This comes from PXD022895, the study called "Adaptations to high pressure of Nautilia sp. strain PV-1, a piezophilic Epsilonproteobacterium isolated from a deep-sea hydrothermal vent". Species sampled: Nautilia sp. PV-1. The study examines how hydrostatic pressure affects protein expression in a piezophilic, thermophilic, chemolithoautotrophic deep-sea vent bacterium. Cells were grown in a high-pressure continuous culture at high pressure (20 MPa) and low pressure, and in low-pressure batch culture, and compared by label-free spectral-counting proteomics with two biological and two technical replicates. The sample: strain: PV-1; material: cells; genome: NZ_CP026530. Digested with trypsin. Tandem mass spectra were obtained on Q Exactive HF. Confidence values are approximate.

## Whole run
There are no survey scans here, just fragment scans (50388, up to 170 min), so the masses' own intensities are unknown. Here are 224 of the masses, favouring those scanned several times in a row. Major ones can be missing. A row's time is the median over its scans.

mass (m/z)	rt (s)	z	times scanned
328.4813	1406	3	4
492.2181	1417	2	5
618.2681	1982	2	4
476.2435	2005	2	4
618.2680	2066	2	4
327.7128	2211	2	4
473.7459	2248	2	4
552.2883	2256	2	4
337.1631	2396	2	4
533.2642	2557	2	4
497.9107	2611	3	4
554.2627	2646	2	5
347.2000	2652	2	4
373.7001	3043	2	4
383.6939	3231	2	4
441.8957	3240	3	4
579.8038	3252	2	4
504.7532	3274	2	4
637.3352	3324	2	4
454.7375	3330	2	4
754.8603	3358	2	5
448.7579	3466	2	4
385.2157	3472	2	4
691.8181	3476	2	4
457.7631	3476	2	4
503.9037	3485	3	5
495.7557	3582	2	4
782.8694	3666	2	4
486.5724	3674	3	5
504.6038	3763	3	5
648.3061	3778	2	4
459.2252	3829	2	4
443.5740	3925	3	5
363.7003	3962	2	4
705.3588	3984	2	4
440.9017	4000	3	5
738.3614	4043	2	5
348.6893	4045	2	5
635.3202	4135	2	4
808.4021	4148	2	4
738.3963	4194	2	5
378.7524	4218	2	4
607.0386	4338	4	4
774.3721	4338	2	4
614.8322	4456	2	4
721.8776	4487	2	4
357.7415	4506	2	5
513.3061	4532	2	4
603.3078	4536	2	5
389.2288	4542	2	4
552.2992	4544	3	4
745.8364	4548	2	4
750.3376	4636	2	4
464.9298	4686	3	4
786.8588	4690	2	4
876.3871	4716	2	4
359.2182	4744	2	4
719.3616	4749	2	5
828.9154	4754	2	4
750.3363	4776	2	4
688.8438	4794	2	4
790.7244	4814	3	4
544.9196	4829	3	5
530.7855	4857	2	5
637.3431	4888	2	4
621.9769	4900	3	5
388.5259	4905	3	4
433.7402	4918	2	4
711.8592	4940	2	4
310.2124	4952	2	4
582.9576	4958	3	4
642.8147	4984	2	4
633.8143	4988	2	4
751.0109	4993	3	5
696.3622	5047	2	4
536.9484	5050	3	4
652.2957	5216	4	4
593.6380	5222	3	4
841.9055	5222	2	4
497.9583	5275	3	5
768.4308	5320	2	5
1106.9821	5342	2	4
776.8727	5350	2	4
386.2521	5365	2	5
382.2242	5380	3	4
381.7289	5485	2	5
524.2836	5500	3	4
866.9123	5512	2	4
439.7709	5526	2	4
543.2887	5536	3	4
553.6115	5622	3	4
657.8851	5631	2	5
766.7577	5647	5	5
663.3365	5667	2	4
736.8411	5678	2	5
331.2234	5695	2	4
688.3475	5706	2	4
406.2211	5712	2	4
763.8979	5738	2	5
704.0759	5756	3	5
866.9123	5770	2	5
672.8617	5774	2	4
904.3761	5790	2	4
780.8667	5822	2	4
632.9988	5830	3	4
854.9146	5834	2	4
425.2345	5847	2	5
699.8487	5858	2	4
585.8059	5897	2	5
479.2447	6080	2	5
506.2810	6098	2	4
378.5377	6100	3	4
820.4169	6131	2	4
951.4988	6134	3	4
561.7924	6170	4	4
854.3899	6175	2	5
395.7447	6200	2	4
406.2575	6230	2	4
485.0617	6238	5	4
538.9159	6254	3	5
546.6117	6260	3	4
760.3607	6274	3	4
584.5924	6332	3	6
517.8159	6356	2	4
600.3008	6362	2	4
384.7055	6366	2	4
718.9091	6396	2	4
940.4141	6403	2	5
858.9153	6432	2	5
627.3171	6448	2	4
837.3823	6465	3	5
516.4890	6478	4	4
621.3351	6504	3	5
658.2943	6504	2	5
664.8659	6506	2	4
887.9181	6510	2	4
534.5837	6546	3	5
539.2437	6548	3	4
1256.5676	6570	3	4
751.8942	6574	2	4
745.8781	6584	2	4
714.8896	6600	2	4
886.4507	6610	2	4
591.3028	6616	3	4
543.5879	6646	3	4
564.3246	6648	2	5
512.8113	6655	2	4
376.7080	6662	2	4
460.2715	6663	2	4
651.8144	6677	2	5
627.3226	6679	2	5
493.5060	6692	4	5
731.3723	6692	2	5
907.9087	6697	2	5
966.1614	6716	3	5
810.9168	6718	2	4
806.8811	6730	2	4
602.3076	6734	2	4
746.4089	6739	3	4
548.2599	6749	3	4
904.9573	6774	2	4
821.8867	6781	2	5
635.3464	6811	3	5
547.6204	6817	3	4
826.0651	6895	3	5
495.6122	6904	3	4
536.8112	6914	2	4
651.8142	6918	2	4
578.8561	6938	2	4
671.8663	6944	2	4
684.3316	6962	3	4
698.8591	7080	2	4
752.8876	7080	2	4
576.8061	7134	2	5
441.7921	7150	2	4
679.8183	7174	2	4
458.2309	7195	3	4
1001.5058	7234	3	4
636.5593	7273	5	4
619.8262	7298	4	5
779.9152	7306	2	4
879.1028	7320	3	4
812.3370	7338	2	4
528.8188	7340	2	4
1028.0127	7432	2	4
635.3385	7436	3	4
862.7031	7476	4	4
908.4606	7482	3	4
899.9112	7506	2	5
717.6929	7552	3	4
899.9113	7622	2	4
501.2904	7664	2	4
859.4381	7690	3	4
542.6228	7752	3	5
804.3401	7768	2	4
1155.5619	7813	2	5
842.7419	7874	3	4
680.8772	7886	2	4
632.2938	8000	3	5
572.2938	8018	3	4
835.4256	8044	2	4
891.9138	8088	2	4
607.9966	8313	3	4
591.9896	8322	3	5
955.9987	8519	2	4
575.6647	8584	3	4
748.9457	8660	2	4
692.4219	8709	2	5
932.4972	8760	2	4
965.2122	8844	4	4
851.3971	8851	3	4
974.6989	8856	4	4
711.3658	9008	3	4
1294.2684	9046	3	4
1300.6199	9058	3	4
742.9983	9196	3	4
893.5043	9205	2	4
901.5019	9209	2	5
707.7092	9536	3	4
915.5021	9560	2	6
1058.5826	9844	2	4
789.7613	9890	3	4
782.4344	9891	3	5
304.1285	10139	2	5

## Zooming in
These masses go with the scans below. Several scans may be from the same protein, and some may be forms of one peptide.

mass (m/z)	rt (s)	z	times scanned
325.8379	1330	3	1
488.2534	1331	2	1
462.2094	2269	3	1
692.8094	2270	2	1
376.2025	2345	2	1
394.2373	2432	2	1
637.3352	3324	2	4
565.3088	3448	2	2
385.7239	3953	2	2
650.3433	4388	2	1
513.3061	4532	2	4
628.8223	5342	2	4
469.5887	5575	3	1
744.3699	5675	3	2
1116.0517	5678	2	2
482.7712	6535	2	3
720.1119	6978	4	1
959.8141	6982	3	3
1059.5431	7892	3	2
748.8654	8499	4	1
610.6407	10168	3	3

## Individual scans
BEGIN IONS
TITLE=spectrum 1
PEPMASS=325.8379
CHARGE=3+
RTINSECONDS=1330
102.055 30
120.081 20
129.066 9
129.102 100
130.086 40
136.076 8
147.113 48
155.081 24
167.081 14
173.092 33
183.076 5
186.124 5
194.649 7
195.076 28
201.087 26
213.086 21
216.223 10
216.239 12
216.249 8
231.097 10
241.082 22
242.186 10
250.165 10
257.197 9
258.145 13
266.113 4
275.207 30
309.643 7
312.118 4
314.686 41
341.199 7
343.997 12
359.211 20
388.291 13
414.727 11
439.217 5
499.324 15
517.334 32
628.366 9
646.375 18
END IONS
Fragment ions:
147.113: y1
275.207: y2
388.291: y3
194.649: y3++
517.334: y4
646.375: y5
359.211: y6++
129.102: y1-H2O
130.086: y1-NH3
257.197: y2-H2O
499.324: y4-H2O
250.165: y4-H2O++
628.366: y5-H2O
314.686: y5-H2O++
414.727: y7-H2O++
241.082: b2-H2O
312.118: b3-H2O
102.055: a1
231.097: a2
173.092: int(EA-CO)
183.076: int(EA-H2O)
201.087: int(EA)
242.186: int(IK)
First choice: EEAEEIKK - 99%
Protein: Large ribosomal subunit protein bL12 (rplL, B9L7J5, Nautilia profundicola)

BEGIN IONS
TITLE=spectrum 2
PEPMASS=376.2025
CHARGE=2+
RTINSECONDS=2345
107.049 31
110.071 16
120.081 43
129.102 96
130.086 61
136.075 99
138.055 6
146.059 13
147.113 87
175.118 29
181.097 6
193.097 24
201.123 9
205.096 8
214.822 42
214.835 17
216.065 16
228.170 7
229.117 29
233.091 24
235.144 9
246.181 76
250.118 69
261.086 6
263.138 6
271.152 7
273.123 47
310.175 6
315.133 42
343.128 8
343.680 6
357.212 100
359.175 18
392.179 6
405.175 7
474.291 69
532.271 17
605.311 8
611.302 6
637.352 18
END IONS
Fragment ions: -
First choice: none found

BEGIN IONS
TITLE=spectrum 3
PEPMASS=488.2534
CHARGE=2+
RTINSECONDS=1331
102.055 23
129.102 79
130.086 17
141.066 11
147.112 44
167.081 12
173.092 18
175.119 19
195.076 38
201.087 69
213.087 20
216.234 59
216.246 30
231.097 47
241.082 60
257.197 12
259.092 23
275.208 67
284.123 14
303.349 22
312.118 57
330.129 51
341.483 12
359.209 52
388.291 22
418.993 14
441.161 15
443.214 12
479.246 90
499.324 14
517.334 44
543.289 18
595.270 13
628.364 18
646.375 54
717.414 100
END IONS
Same neutral mass as scan 1, in a different charge state and at about the same time. Shared peaks include scan 1's y1, y2, y3, y4, y5 and y6++.
Fragment ions:
147.112: y1
275.208: y2
388.291: y3
517.334: y4
646.375: y5
717.414: y6
359.209: y6++
259.092: b2
330.129: b3
129.102: y1-H2O
130.086: y1-NH3
257.197: y2-H2O
499.324: y4-H2O
628.364: y5-H2O
241.082: b2-H2O
312.118: b3-H2O
441.161: b4-H2O
102.055: a1
231.097: a2
479.246: prec-H2O++
173.092: int(EA-CO)
201.087: int(EA)
443.214: int(AEEI)
First choice: EEAEEIKK - 99%
Protein: Large ribosomal subunit protein bL12 (rplL, B9L7J5, Nautilia profundicola)

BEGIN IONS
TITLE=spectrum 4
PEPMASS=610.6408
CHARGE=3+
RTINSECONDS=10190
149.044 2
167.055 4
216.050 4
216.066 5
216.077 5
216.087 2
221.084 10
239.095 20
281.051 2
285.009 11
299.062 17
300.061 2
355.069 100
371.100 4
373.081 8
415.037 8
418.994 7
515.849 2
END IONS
Fragment ions: -
First choice: not identified

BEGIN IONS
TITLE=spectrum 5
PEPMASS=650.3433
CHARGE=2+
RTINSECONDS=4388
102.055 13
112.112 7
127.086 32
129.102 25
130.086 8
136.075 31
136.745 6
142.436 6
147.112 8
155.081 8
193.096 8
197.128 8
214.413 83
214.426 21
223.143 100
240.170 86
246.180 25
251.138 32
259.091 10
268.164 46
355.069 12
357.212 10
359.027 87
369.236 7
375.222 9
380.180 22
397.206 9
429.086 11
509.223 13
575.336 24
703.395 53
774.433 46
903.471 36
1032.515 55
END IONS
Fragment ions:
147.112: y1
246.180: y2
375.222: y3
575.336: y5
703.395: y7
774.433: y8
903.471: y9
1032.515: y10
155.081: b1
268.164: b2
397.206: b3
129.102: y1-H2O
130.086: y1-NH3
357.212: y3-H2O
251.138: b2-NH3
380.180: b3-NH3
509.223: b4-NH3
127.086: a1
240.170: a2
259.091: int(EE)
102.055: immonium E
First choice: (+26)-QLEEAGATVEVK - 55%
Protein: Large ribosomal subunit protein bL12 (rplL, B9L7J5, Nautilia profundicola), if the peptide is right

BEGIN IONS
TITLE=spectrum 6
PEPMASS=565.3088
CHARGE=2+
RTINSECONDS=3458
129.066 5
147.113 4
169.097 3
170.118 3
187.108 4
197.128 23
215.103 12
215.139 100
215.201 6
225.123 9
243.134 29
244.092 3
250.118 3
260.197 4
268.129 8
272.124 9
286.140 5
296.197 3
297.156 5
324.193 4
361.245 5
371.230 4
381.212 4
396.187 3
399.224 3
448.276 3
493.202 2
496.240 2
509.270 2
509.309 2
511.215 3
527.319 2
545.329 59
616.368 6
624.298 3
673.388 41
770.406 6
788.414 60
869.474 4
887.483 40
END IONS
Fragment ions:
147.113: y1
260.197: y2
361.245: y3
448.276: y4
545.329: y5
616.368: y6
673.388: y7
788.414: y8
887.483: y9
243.134: b2
527.319: y5-H2O
770.406: y8-H2O
869.474: y9-H2O
225.123: b2-H2O
324.193: b3-H2O
496.240: b5-H2O
215.139: a2
129.066: int(GA)
169.097: int(AP)
187.108: int(VD-CO)
215.103: int(VD)
244.092: int(DGA)
268.129: int(PST-H2O)
272.124: int(VDG)
286.140: int(PST)
399.224: int(PSTI)
First choice: EIVDGAPSTIK - 99%
Protein: Large ribosomal subunit protein bL12 (rplL, B9L7J5, Nautilia profundicola)

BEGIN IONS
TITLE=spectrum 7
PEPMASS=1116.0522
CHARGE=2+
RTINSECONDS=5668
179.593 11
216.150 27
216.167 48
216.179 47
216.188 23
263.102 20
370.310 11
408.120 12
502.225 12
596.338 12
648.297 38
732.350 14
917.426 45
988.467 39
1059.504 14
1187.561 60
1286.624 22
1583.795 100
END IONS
Fragment ions:
732.350: y8
917.426: y11
988.467: y12
1059.504: y13
1187.561: y15
1286.624: y16
1583.795: y19
263.102: b2
648.297: b6
502.225: b5-H2O
First choice: FDVSAQPTVVAGAAGGAAGGAGEE(me)K - 20%; or FDVSAQPTVVAGAAGGAAGGAGE(me)EK - 20%
Protein: Large ribosomal subunit protein bL12 (rplL, B9L7J5, Nautilia profundicola), if the peptide is right

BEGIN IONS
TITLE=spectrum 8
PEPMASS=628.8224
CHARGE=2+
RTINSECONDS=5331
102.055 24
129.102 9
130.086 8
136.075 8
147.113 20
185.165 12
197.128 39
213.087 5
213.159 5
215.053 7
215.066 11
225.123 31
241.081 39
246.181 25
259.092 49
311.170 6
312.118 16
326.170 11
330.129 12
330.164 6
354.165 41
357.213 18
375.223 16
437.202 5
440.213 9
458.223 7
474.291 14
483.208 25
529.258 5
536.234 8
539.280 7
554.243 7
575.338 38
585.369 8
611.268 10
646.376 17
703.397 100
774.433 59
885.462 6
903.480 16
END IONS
Fragment ions:
147.113: y1
246.181: y2
375.223: y3
474.291: y4
575.338: y5
646.376: y6
703.397: y7
774.433: y8
903.480: y9
225.123: b2
354.165: b3
483.208: b4
554.243: b5
611.268: b6
129.102: y1-H2O
130.086: y1-NH3
357.213: y3-H2O
885.462: y9-H2O
536.234: b5-H2O
197.128: a2
326.170: a3
241.081: int(EE-H2O)
259.092: int(EE)
312.118: int(EEA-H2O)
330.129: int(EEA)
330.164: int(TVE)
102.055: immonium E
First choice: (pyro)-QLEEAGATVEVK - 99%
Protein: Large ribosomal subunit protein bL12 (rplL, B9L7J5, Nautilia profundicola)

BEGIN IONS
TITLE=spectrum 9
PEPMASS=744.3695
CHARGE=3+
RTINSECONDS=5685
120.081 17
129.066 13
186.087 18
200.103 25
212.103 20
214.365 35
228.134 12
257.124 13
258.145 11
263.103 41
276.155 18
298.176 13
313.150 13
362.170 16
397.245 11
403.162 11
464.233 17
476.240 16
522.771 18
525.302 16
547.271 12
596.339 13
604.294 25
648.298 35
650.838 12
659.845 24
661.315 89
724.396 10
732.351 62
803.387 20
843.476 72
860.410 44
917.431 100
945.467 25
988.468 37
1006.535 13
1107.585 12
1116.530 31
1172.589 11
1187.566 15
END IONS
Fragment ions:
276.155: y2
547.271: y5
604.294: y6
661.315: y7
732.351: y8
803.387: y9
860.410: y10
917.431: y11
988.468: y12
1116.530: y14
1187.566: y15
263.103: b2
362.170: b3
648.298: b6
945.467: b9
1172.589: b12
258.145: y2-H2O
129.066: int(AG)
186.087: int(AGG)
200.103: int(AQ)
228.134: int(VAG)
257.124: int(GAAG)
298.176: int(PTV)
397.245: int(PTVV)
525.302: int(PTVVAG)
120.081: immonium F
First choice: FDVSAQPTVVAGAAGGAAGGAGE(me)EK - 85%
Protein: Large ribosomal subunit protein bL12 (rplL, B9L7J5, Nautilia profundicola)

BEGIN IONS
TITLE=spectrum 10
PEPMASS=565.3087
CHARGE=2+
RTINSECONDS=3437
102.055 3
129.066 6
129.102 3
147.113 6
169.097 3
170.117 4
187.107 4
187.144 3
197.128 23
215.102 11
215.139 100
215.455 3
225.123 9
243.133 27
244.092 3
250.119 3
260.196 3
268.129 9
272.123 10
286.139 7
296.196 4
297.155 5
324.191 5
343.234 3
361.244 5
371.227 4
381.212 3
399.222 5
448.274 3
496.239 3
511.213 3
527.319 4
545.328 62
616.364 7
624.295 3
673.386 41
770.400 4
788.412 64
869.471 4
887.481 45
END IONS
The same precursor as scan 6 and at about the same time. The peaks in common include scan 6's y2, y3, y4, y5, y6, y7, y8 and y9.
Fragment ions:
147.113: y1
260.196: y2
361.244: y3
448.274: y4
545.328: y5
616.364: y6
673.386: y7
788.412: y8
887.481: y9
243.133: b2
129.102: y1-H2O
343.234: y3-H2O
527.319: y5-H2O
770.400: y8-H2O
869.471: y9-H2O
225.123: b2-H2O
324.191: b3-H2O
496.239: b5-H2O
102.055: a1
215.139: a2
129.066: int(GA)
169.097: int(AP)
187.107: int(VD-CO)
215.102: int(VD)
244.092: int(DGA)
268.129: int(PST-H2O)
272.123: int(VDG)
286.139: int(PST)
399.222: int(PSTI)
First choice: EIVDGAPSTIK - 99%
Protein: Large ribosomal subunit protein bL12 (rplL, B9L7J5, Nautilia profundicola)

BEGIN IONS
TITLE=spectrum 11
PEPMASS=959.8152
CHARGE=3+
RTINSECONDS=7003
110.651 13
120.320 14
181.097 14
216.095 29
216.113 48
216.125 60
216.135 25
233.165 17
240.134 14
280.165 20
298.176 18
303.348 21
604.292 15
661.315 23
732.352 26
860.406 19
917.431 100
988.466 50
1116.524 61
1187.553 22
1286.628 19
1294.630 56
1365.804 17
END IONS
Fragment ions:
604.292: y6
661.315: y7
732.352: y8
860.406: y10
917.431: y11
988.466: y12
1116.524: y14
1187.553: y15
1286.628: y16
1294.630: b11
233.165: a2
280.165: int(PTV-H2O)
298.176: int(PTV)
First choice: LFEEKFDVSAQPTVVAGAAGGAAGGAGEE(me)K - 20%; or LFEEKFDVSAQPTVVAGAAGGAAGGAGE(me)EK - 20%
Protein: Large ribosomal subunit protein bL12 (rplL, B9L7J5, Nautilia profundicola), if the peptide is right

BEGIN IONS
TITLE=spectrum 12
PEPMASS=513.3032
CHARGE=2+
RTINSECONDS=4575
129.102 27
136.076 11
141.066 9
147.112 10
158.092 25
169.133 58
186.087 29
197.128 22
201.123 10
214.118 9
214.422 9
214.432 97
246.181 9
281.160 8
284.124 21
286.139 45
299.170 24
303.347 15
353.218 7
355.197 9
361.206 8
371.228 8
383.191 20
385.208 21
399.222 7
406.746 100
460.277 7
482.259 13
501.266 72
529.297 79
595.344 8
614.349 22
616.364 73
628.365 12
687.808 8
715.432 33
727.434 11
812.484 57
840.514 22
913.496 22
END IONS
Fragment ions:
147.112: y1
501.266: y5
614.349: y6
727.434: y7
840.514: y8
186.087: b2
299.170: b3
129.102: y1-H2O
201.123: y2-NH3
281.160: b3-H2O
158.092: a2
284.124: int(PEG)
First choice: NALIIPEGAK - 99%
Protein: NAD-glutamate dehydrogenase family protein (NAMH_0845, B9L9E1, Nautilia profundicola)

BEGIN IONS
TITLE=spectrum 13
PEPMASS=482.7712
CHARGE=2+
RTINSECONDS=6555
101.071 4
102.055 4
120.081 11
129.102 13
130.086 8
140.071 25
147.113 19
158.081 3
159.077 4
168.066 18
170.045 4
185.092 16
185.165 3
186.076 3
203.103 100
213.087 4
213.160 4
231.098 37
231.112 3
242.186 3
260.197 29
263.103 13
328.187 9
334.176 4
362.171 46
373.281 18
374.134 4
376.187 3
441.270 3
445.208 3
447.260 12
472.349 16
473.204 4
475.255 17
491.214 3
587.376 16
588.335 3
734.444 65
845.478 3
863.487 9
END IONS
Fragment ions:
147.113: y1
260.197: y2
373.281: y3
472.349: y4
587.376: y5
734.444: y6
863.487: y7
231.098: b2
129.102: y1-H2O
130.086: y1-NH3
242.186: y2-H2O
845.478: y7-H2O
213.087: b2-H2O
203.103: a2
185.165: int(VI-CO)
213.160: int(VI)
263.103: int(FD)
328.187: int(DVI)
362.171: int(FDV)
441.270: int(DVIL)
475.255: int(FDVI)
491.214: int(EFDV)
102.055: immonium E
120.081: immonium F
First choice: TEFDVILK - 99%
Protein: Large ribosomal subunit protein bL12 (rplL, B9L7J5, Nautilia profundicola)

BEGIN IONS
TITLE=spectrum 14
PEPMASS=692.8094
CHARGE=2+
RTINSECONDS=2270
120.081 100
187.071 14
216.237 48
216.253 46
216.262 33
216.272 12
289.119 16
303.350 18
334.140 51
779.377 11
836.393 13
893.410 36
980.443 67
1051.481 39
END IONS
Fragment ions:
779.377: y7
836.393: y8
893.410: y9
980.443: y10
1051.481: y11
187.071: b2
334.140: b3
120.081: immonium F
First choice: DAFASGGSTGYSHK - 90%
Protein: NAD-glutamate dehydrogenase family protein (NAMH_0845, B9L9E1, Nautilia profundicola)

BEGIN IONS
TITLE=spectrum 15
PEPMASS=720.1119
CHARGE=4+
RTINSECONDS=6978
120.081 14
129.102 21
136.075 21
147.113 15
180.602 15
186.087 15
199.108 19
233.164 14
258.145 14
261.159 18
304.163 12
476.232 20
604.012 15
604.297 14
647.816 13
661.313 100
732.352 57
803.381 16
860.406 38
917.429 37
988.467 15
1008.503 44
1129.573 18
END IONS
Fragment ions:
147.113: y1
476.232: y4
604.297: y6
661.313: y7
732.352: y8
803.381: y9
860.406: y10
917.429: y11
988.467: y12
261.159: b2
1008.503: b8
647.816: b11++
129.102: y1-H2O
258.145: y2-H2O
233.164: a2
186.087: int(AGG)
199.108: int(PT)
120.081: immonium F
First choice: LFEEKFDVSAQPTVVAGAAGGAAGGAGE(me)EK - 30%; or LFEEKFDVSAQPTVVAGAAGGAAGGAGEE(me)K - 5%
Protein: Large ribosomal subunit protein bL12 (rplL, B9L7J5, Nautilia profundicola), if the peptide is right

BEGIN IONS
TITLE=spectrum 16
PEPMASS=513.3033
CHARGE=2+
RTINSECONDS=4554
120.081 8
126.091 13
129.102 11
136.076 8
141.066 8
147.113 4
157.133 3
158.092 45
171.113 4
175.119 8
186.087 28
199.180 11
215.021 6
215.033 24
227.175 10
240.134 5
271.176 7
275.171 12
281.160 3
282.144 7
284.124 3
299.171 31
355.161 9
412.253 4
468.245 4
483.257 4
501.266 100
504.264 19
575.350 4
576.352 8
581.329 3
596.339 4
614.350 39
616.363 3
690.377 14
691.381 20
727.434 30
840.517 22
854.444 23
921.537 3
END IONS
The same precursor as scan 12 and at about the same time. Shared peaks include that scan's b2, b3, y1, y5, y6, y7 and y8.
Fragment ions:
147.113: y1
275.171: y3
501.266: y5
614.350: y6
727.434: y7
840.517: y8
186.087: b2
299.171: b3
412.253: b4
129.102: y1-H2O
483.257: y5-H2O
596.339: y6-H2O
281.160: b3-H2O
282.144: b3-NH3
158.092: a2
271.176: a3
199.180: int(LI-CO)
227.175: int(LI)
284.124: int(PEG)
355.161: int(PEGA)
First choice: NALIIPEGAK - 99%
Protein: NAD-glutamate dehydrogenase family protein (NAMH_0845, B9L9E1, Nautilia profundicola)

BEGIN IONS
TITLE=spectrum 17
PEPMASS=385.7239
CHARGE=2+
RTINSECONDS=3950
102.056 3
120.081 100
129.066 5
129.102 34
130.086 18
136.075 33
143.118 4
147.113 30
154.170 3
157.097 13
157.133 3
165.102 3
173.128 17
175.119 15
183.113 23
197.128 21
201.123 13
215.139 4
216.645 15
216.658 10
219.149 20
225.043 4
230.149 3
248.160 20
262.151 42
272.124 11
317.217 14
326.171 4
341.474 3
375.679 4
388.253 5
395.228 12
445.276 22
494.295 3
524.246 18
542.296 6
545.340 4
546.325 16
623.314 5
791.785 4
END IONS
Fragment ions:
147.113: y1
317.217: y3
388.253: y4
445.276: y5
546.325: y6
326.171: b3
129.102: y1-H2O
130.086: y1-NH3
197.128: a2
First choice: (pyro)-QITGAGLK - 99%
Protein: Large ribosomal subunit protein bL12 (rplL, B9L7J5, Nautilia profundicola)

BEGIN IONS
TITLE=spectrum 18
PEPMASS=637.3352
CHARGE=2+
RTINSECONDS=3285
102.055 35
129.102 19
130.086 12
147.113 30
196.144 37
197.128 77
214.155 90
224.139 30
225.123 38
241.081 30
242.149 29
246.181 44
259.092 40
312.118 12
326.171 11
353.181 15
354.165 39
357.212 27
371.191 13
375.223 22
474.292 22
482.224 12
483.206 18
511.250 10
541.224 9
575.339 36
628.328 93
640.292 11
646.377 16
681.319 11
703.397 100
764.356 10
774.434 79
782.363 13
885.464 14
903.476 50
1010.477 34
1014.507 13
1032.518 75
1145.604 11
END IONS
Compared with scan 8, the neutral mass is about 17.03 Da heavier. Shared peaks include scan 8's y2, y3, y4, y5, y6, y7, y8 and y9. Moved by the same mass: scan 8's b2 to 242.149, b3 to 371.191.
Fragment ions:
147.113: y1
246.181: y2
375.223: y3
474.292: y4
575.339: y5
646.377: y6
703.397: y7
774.434: y8
903.476: y9
1032.518: y10
1145.604: y11
242.149: b2
371.191: b3
129.102: y1-H2O
130.086: y1-NH3
357.212: y3-H2O
885.464: y9-H2O
1014.507: y10-H2O
224.139: b2-H2O
225.123: b2-NH3
353.181: b3-H2O
354.165: b3-NH3
482.224: b4-H2O
483.206: b4-NH3
681.319: b7-H2O
782.363: b8-H2O
1010.477: b10-H2O
214.155: a2
628.328: prec-H2O++
241.081: int(EE-H2O)
259.092: int(EE)
102.055: immonium E
First choice: QLEEAGATVEVK - 99%
Protein: Large ribosomal subunit protein bL12 (rplL, B9L7J5, Nautilia profundicola)

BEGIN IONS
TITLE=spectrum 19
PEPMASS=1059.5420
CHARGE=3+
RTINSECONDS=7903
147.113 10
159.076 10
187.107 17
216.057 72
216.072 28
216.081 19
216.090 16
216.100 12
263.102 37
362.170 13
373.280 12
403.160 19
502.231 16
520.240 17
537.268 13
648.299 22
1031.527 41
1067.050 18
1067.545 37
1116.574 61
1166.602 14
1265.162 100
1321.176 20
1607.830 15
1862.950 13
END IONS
Fragment ions:
147.113: y1
373.280: y3
1862.950: y19
1031.527: y22++
1067.050: y23++
1116.574: y24++
1265.162: y27++
263.102: b2
362.170: b3
520.240: b5
648.299: b6
502.231: b5-H2O
159.076: int(SA)
187.107: int(VS)
1067.545: y23++ 13C
First choice: FDVSAQPTVVAGAAGGAAGGAGEEKTEFD(me)VILK - 15%; or FDVSAQPTVVAGAAGGAAGGAGEE(me)KTEFDVILK - 5%; or FDVSAQPTVVAGAAGGAAGGAGEEKTE(me)FDVILK - 5%; or FDVSAQPTVVAGAAGGAAGGAGE(me)EKTEFDVILK - 5%
Protein: Large ribosomal subunit protein bL12 (rplL, B9L7J5, Nautilia profundicola), if the peptide is right

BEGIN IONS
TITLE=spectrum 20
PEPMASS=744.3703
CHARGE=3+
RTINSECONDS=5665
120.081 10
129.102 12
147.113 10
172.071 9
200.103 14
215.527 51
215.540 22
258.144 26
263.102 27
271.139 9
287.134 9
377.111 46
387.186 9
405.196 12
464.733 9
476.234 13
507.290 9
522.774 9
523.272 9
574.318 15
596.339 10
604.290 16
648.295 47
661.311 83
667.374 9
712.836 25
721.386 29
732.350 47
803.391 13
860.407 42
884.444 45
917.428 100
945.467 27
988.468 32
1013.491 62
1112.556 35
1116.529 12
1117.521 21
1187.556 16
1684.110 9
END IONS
The same precursor as scan 9 and at about the same time. Shared peaks include scan 9's y7, y8, y9, y10, y11, y12, y14 and y15.
Fragment ions:
147.113: y1
476.234: y4
604.290: y6
661.311: y7
732.350: y8
803.391: y9
860.407: y10
917.428: y11
988.468: y12
1116.529: y14
1187.556: y15
263.102: b2
648.295: b6
945.467: b9
129.102: y1-H2O
258.144: y2-H2O
200.103: int(AQ)
271.139: int(AGAA)
287.134: int(SAQ)
120.081: immonium F
First choice: FDVSAQPTVVAGAAGGAAGGAGE(me)EK - 50%
Protein: Large ribosomal subunit protein bL12 (rplL, B9L7J5, Nautilia profundicola), if the peptide is right

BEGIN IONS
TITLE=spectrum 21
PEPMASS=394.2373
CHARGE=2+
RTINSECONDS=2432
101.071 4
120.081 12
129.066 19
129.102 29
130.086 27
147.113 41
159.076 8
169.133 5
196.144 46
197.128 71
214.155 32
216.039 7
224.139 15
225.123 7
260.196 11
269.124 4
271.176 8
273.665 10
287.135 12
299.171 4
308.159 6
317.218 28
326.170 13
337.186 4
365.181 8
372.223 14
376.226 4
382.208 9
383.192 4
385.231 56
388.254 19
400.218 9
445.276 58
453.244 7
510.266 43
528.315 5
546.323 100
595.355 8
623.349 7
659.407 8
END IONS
Compared with scan 17, this peptide measures about 17.03 Da heavier. Recurring here: scan 17's y1, y3, y4, y5 and y6.
Fragment ions:
147.113: y1
260.196: y2
317.218: y3
388.254: y4
445.276: y5
546.323: y6
273.665: y6++
659.407: y7
400.218: b4
129.102: y1-H2O
130.086: y1-NH3
528.315: y6-H2O
224.139: b2-H2O
225.123: b2-NH3
326.170: b3-NH3
382.208: b4-H2O
383.192: b4-NH3
453.244: b5-H2O
510.266: b6-H2O
623.349: b7-H2O
101.071: a1
214.155: a2
372.223: a4
385.231: prec-H2O++
129.066: int(GA)
159.076: int(TG)
287.135: int(TGAG)
299.171: int(GAGL)
First choice: QITGAGLK - 99%
Protein: Large ribosomal subunit protein bL12 (rplL, B9L7J5, Nautilia profundicola)

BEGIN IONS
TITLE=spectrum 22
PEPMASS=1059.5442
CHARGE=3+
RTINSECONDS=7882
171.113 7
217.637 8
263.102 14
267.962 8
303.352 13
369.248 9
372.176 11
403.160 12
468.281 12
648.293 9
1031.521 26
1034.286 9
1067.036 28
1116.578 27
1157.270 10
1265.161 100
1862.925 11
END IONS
Fragment ions:
1862.925: y19
1031.521: y22++
1067.036: y23++
1116.578: y24++
1265.161: y27++
263.102: b2
648.293: b6
171.113: int(VA)
468.281: int(PTVVA)
First choice: FDVSAQPTVVAGAAGGAAGGAGEEKTEFD(me)VILK - 15%; or FDVSAQPTVVAGAAGGAAGGAGEE(me)KTEFDVILK - 5%; or FDVSAQPTVVAGAAGGAAGGAGEEKTE(me)FDVILK - 5%; or FDVSAQPTVVAGAAGGAAGGAGE(me)EKTEFDVILK - 5%
Protein: Large ribosomal subunit protein bL12 (rplL, B9L7J5, Nautilia profundicola), if the peptide is right

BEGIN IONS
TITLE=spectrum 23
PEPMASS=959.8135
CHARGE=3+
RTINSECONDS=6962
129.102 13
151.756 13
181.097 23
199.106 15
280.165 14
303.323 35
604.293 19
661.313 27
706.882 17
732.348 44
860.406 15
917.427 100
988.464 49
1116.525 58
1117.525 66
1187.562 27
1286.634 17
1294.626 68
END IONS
Fragment ions:
604.293: y6
661.313: y7
732.348: y8
860.406: y10
917.427: y11
988.464: y12
1116.525: y14
1187.562: y15
1286.634: y16
1294.626: b11
129.102: y1-H2O
181.097: int(PT-H2O)
199.106: int(PT)
1117.525: y14 13C
First choice: LFEEKFDVSAQPTVVAGAAGGAAGGAGEE(me)K - 20%; or LFEEKFDVSAQPTVVAGAAGGAAGGAGE(me)EK - 20%
Protein: Large ribosomal subunit protein bL12 (rplL, B9L7J5, Nautilia profundicola), if the peptide is right

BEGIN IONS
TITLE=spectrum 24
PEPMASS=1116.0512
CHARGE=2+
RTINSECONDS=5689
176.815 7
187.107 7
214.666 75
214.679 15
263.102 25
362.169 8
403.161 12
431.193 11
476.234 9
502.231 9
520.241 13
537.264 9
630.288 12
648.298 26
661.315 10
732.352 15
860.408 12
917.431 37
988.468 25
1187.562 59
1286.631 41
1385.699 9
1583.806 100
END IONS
Fragment ions:
476.234: y4
661.315: y7
732.352: y8
860.408: y10
917.431: y11
988.468: y12
1187.562: y15
1286.631: y16
1385.699: y17
1583.806: y19
263.102: b2
362.169: b3
520.241: b5
648.298: b6
431.193: b4-H2O
502.231: b5-H2O
630.288: b6-H2O
187.107: int(VS)
First choice: FDVSAQPTVVAGAAGGAAGGAGEE(me)K - 45%; or FDVSAQPTVVAGAAGGAAGGAGE(me)EK - 45%
Protein: Large ribosomal subunit protein bL12 (rplL, B9L7J5, Nautilia profundicola)

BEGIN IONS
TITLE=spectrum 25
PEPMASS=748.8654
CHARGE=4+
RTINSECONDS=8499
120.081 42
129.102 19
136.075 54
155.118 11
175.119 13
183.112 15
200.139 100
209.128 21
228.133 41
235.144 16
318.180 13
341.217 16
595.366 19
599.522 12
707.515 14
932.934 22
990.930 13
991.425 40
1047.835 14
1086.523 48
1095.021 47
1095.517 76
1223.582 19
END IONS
Fragment ions:
175.119: y1
595.366: y5
1086.523: y9
1223.582: y10
932.934: y15++
1095.021: y18++
228.133: b2
341.217: b3
200.139: a2
318.180: int(LFG)
120.081: immonium F
136.075: immonium Y
1095.517: y18++ 13C
First choice: NILFGMQPNIESYVYHNDFN(deam)GIHLR - 75%; or NILFGMQPNIESYVYHN(deam)DFNGIHLR - 15%
Protein: NAD-glutamate dehydrogenase family protein (NAMH_0845, B9L9E1, Nautilia profundicola)

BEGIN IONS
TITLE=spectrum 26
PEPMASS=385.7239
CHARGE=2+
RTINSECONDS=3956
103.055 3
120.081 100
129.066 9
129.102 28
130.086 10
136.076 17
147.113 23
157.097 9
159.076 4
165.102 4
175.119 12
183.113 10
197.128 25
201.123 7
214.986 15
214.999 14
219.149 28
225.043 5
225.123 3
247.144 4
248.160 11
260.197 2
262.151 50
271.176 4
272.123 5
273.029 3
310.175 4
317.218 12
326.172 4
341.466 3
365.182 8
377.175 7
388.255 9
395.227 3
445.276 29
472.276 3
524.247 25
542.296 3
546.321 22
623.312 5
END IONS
Same precursor as scan 17 and at about the same time. Shared peaks include that scan's b3, y1, y3, y4, y5 and y6.
Fragment ions:
147.113: y1
260.197: y2
317.218: y3
388.255: y4
445.276: y5
546.321: y6
225.123: b2
326.172: b3
129.102: y1-H2O
130.086: y1-NH3
365.182: b4-H2O
197.128: a2
First choice: (pyro)-QITGAGLK - 99%
Protein: Large ribosomal subunit protein bL12 (rplL, B9L7J5, Nautilia profundicola)

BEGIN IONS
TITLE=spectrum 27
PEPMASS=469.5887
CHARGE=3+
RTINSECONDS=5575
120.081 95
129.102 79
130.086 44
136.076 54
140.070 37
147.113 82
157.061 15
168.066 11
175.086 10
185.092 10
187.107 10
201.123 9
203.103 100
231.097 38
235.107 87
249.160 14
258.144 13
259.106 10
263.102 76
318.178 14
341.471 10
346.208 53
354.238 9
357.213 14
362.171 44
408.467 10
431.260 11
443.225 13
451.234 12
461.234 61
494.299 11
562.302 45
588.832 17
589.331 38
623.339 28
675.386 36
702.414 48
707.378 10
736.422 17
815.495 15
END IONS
Compared with scan 13, the neutral mass is about 442.22 Da heavier. Recurring here: scan 13's b2 and y1. Moved by the same mass: that scan's y2 to 702.414 (y7 here), y3 to 815.495 (y8 here).
Fragment ions:
147.113: y1
346.208: y4
461.234: y5
589.331: y6
702.414: y7
815.495: y8
588.832: y11++
231.097: b2
129.102: y1-H2O
130.086: y1-NH3
201.123: y2-NH3
258.144: y3-NH3
443.225: y5-H2O
203.103: a2
235.107: int(FD-CO)
263.102: int(FD)
357.213: int(LKD)
362.171: int(FDV)
120.081: immonium F
First choice: TEFDVILKDAGAK - 99%
Protein: Large ribosomal subunit protein bL12 (rplL, B9L7J5, Nautilia profundicola)

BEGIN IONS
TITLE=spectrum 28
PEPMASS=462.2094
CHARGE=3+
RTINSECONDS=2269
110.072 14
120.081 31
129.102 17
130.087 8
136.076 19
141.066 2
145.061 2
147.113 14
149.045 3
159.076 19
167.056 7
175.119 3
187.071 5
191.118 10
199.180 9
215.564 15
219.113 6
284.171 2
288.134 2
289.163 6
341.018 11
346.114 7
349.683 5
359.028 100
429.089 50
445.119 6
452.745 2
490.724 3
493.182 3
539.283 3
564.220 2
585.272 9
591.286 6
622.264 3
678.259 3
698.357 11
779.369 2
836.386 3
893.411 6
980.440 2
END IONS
Same neutral mass as scan 14, in a different charge state and at about the same time. The peaks in common include scan 14's b2, y7, y8, y9 and y10.
Fragment ions:
147.113: y1
284.171: y2
591.286: y5
779.369: y7
836.386: y8
893.411: y9
980.440: y10
490.724: y10++
187.071: b2
129.102: y1-H2O
130.087: y1-NH3
159.076: a2
110.072: immonium H
120.081: immonium F
136.076: immonium Y
First choice: DAFASGGSTGYSHK - 99%
Protein: NAD-glutamate dehydrogenase family protein (NAMH_0845, B9L9E1, Nautilia profundicola)

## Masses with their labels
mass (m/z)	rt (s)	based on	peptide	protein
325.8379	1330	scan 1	EEAEEIKK	rplL
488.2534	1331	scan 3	EEAEEIKK	rplL
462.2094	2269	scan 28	DAFASGGSTGYSHK	NAD-glutamate dehydrogenase family protein (B9L9E1)
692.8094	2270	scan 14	DAFASGGSTGYSHK	NAD-glutamate dehydrogenase family protein (B9L9E1)
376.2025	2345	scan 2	no label	-
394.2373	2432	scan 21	QITGAGLK	rplL
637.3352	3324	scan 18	QLEEAGATVEVK	rplL
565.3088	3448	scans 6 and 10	EIVDGAPSTIK	rplL
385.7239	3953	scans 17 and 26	(pyro)-QITGAGLK	rplL
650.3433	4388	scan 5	(+26)-QLEEAGATVEVK (uncertain)	rplL, if the peptide is right
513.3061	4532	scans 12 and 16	NALIIPEGAK	NAD-glutamate dehydrogenase family protein (B9L9E1)
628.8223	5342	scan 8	(pyro)-QLEEAGATVEVK	rplL
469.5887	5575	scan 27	TEFDVILKDAGAK	rplL
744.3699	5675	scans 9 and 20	FDVSAQPTVVAGAAGGAAGGAGE(me)EK	rplL
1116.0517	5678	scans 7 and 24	FDVSAQPTVVAGAAGGAAGGAGEE(me)K (site uncertain)	rplL
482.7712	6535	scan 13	TEFDVILK	rplL
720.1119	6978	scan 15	LFEEKFDVSAQPTVVAGAAGGAAGGAGE(me)EK (only a guess)	rplL, if the peptide is right
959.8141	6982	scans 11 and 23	LFEEKFDVSAQPTVVAGAAGGAAGGAGEE(me)K (only a guess)	rplL, if the peptide is right
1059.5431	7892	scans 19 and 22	FDVSAQPTVVAGAAGGAAGGAGEEKTEFD(me)VILK (only a guess)	rplL, if the peptide is right
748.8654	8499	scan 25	NILFGMQPNIESYVYHNDFN(deam)GIHLR (site uncertain)	NAD-glutamate dehydrogenase family protein (B9L9E1)
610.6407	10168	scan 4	no label	-

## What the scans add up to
- Scans 1, 3, 6, 8, 9, 10, 13, 17, 18, 21, 24, 26 and 27: 7 peptides of Large ribosomal subunit protein bL12 (rplL, B9L7J5, Nautilia profundicola). These scans cover residues 31-68, 78-85, 89-99 and 105-124 of its 124 residues. Scans 5, 7, 11, 15, 19, 20, 22 and 23 may belong here too.
- Scans 12, 14, 16, 25 and 28: 3 peptides of NAD-glutamate dehydrogenase family protein (NAMH_0845, B9L9E1, Nautilia profundicola). These scans cover residues 225-249, 282-291 and 366-379 of its 1006 residues.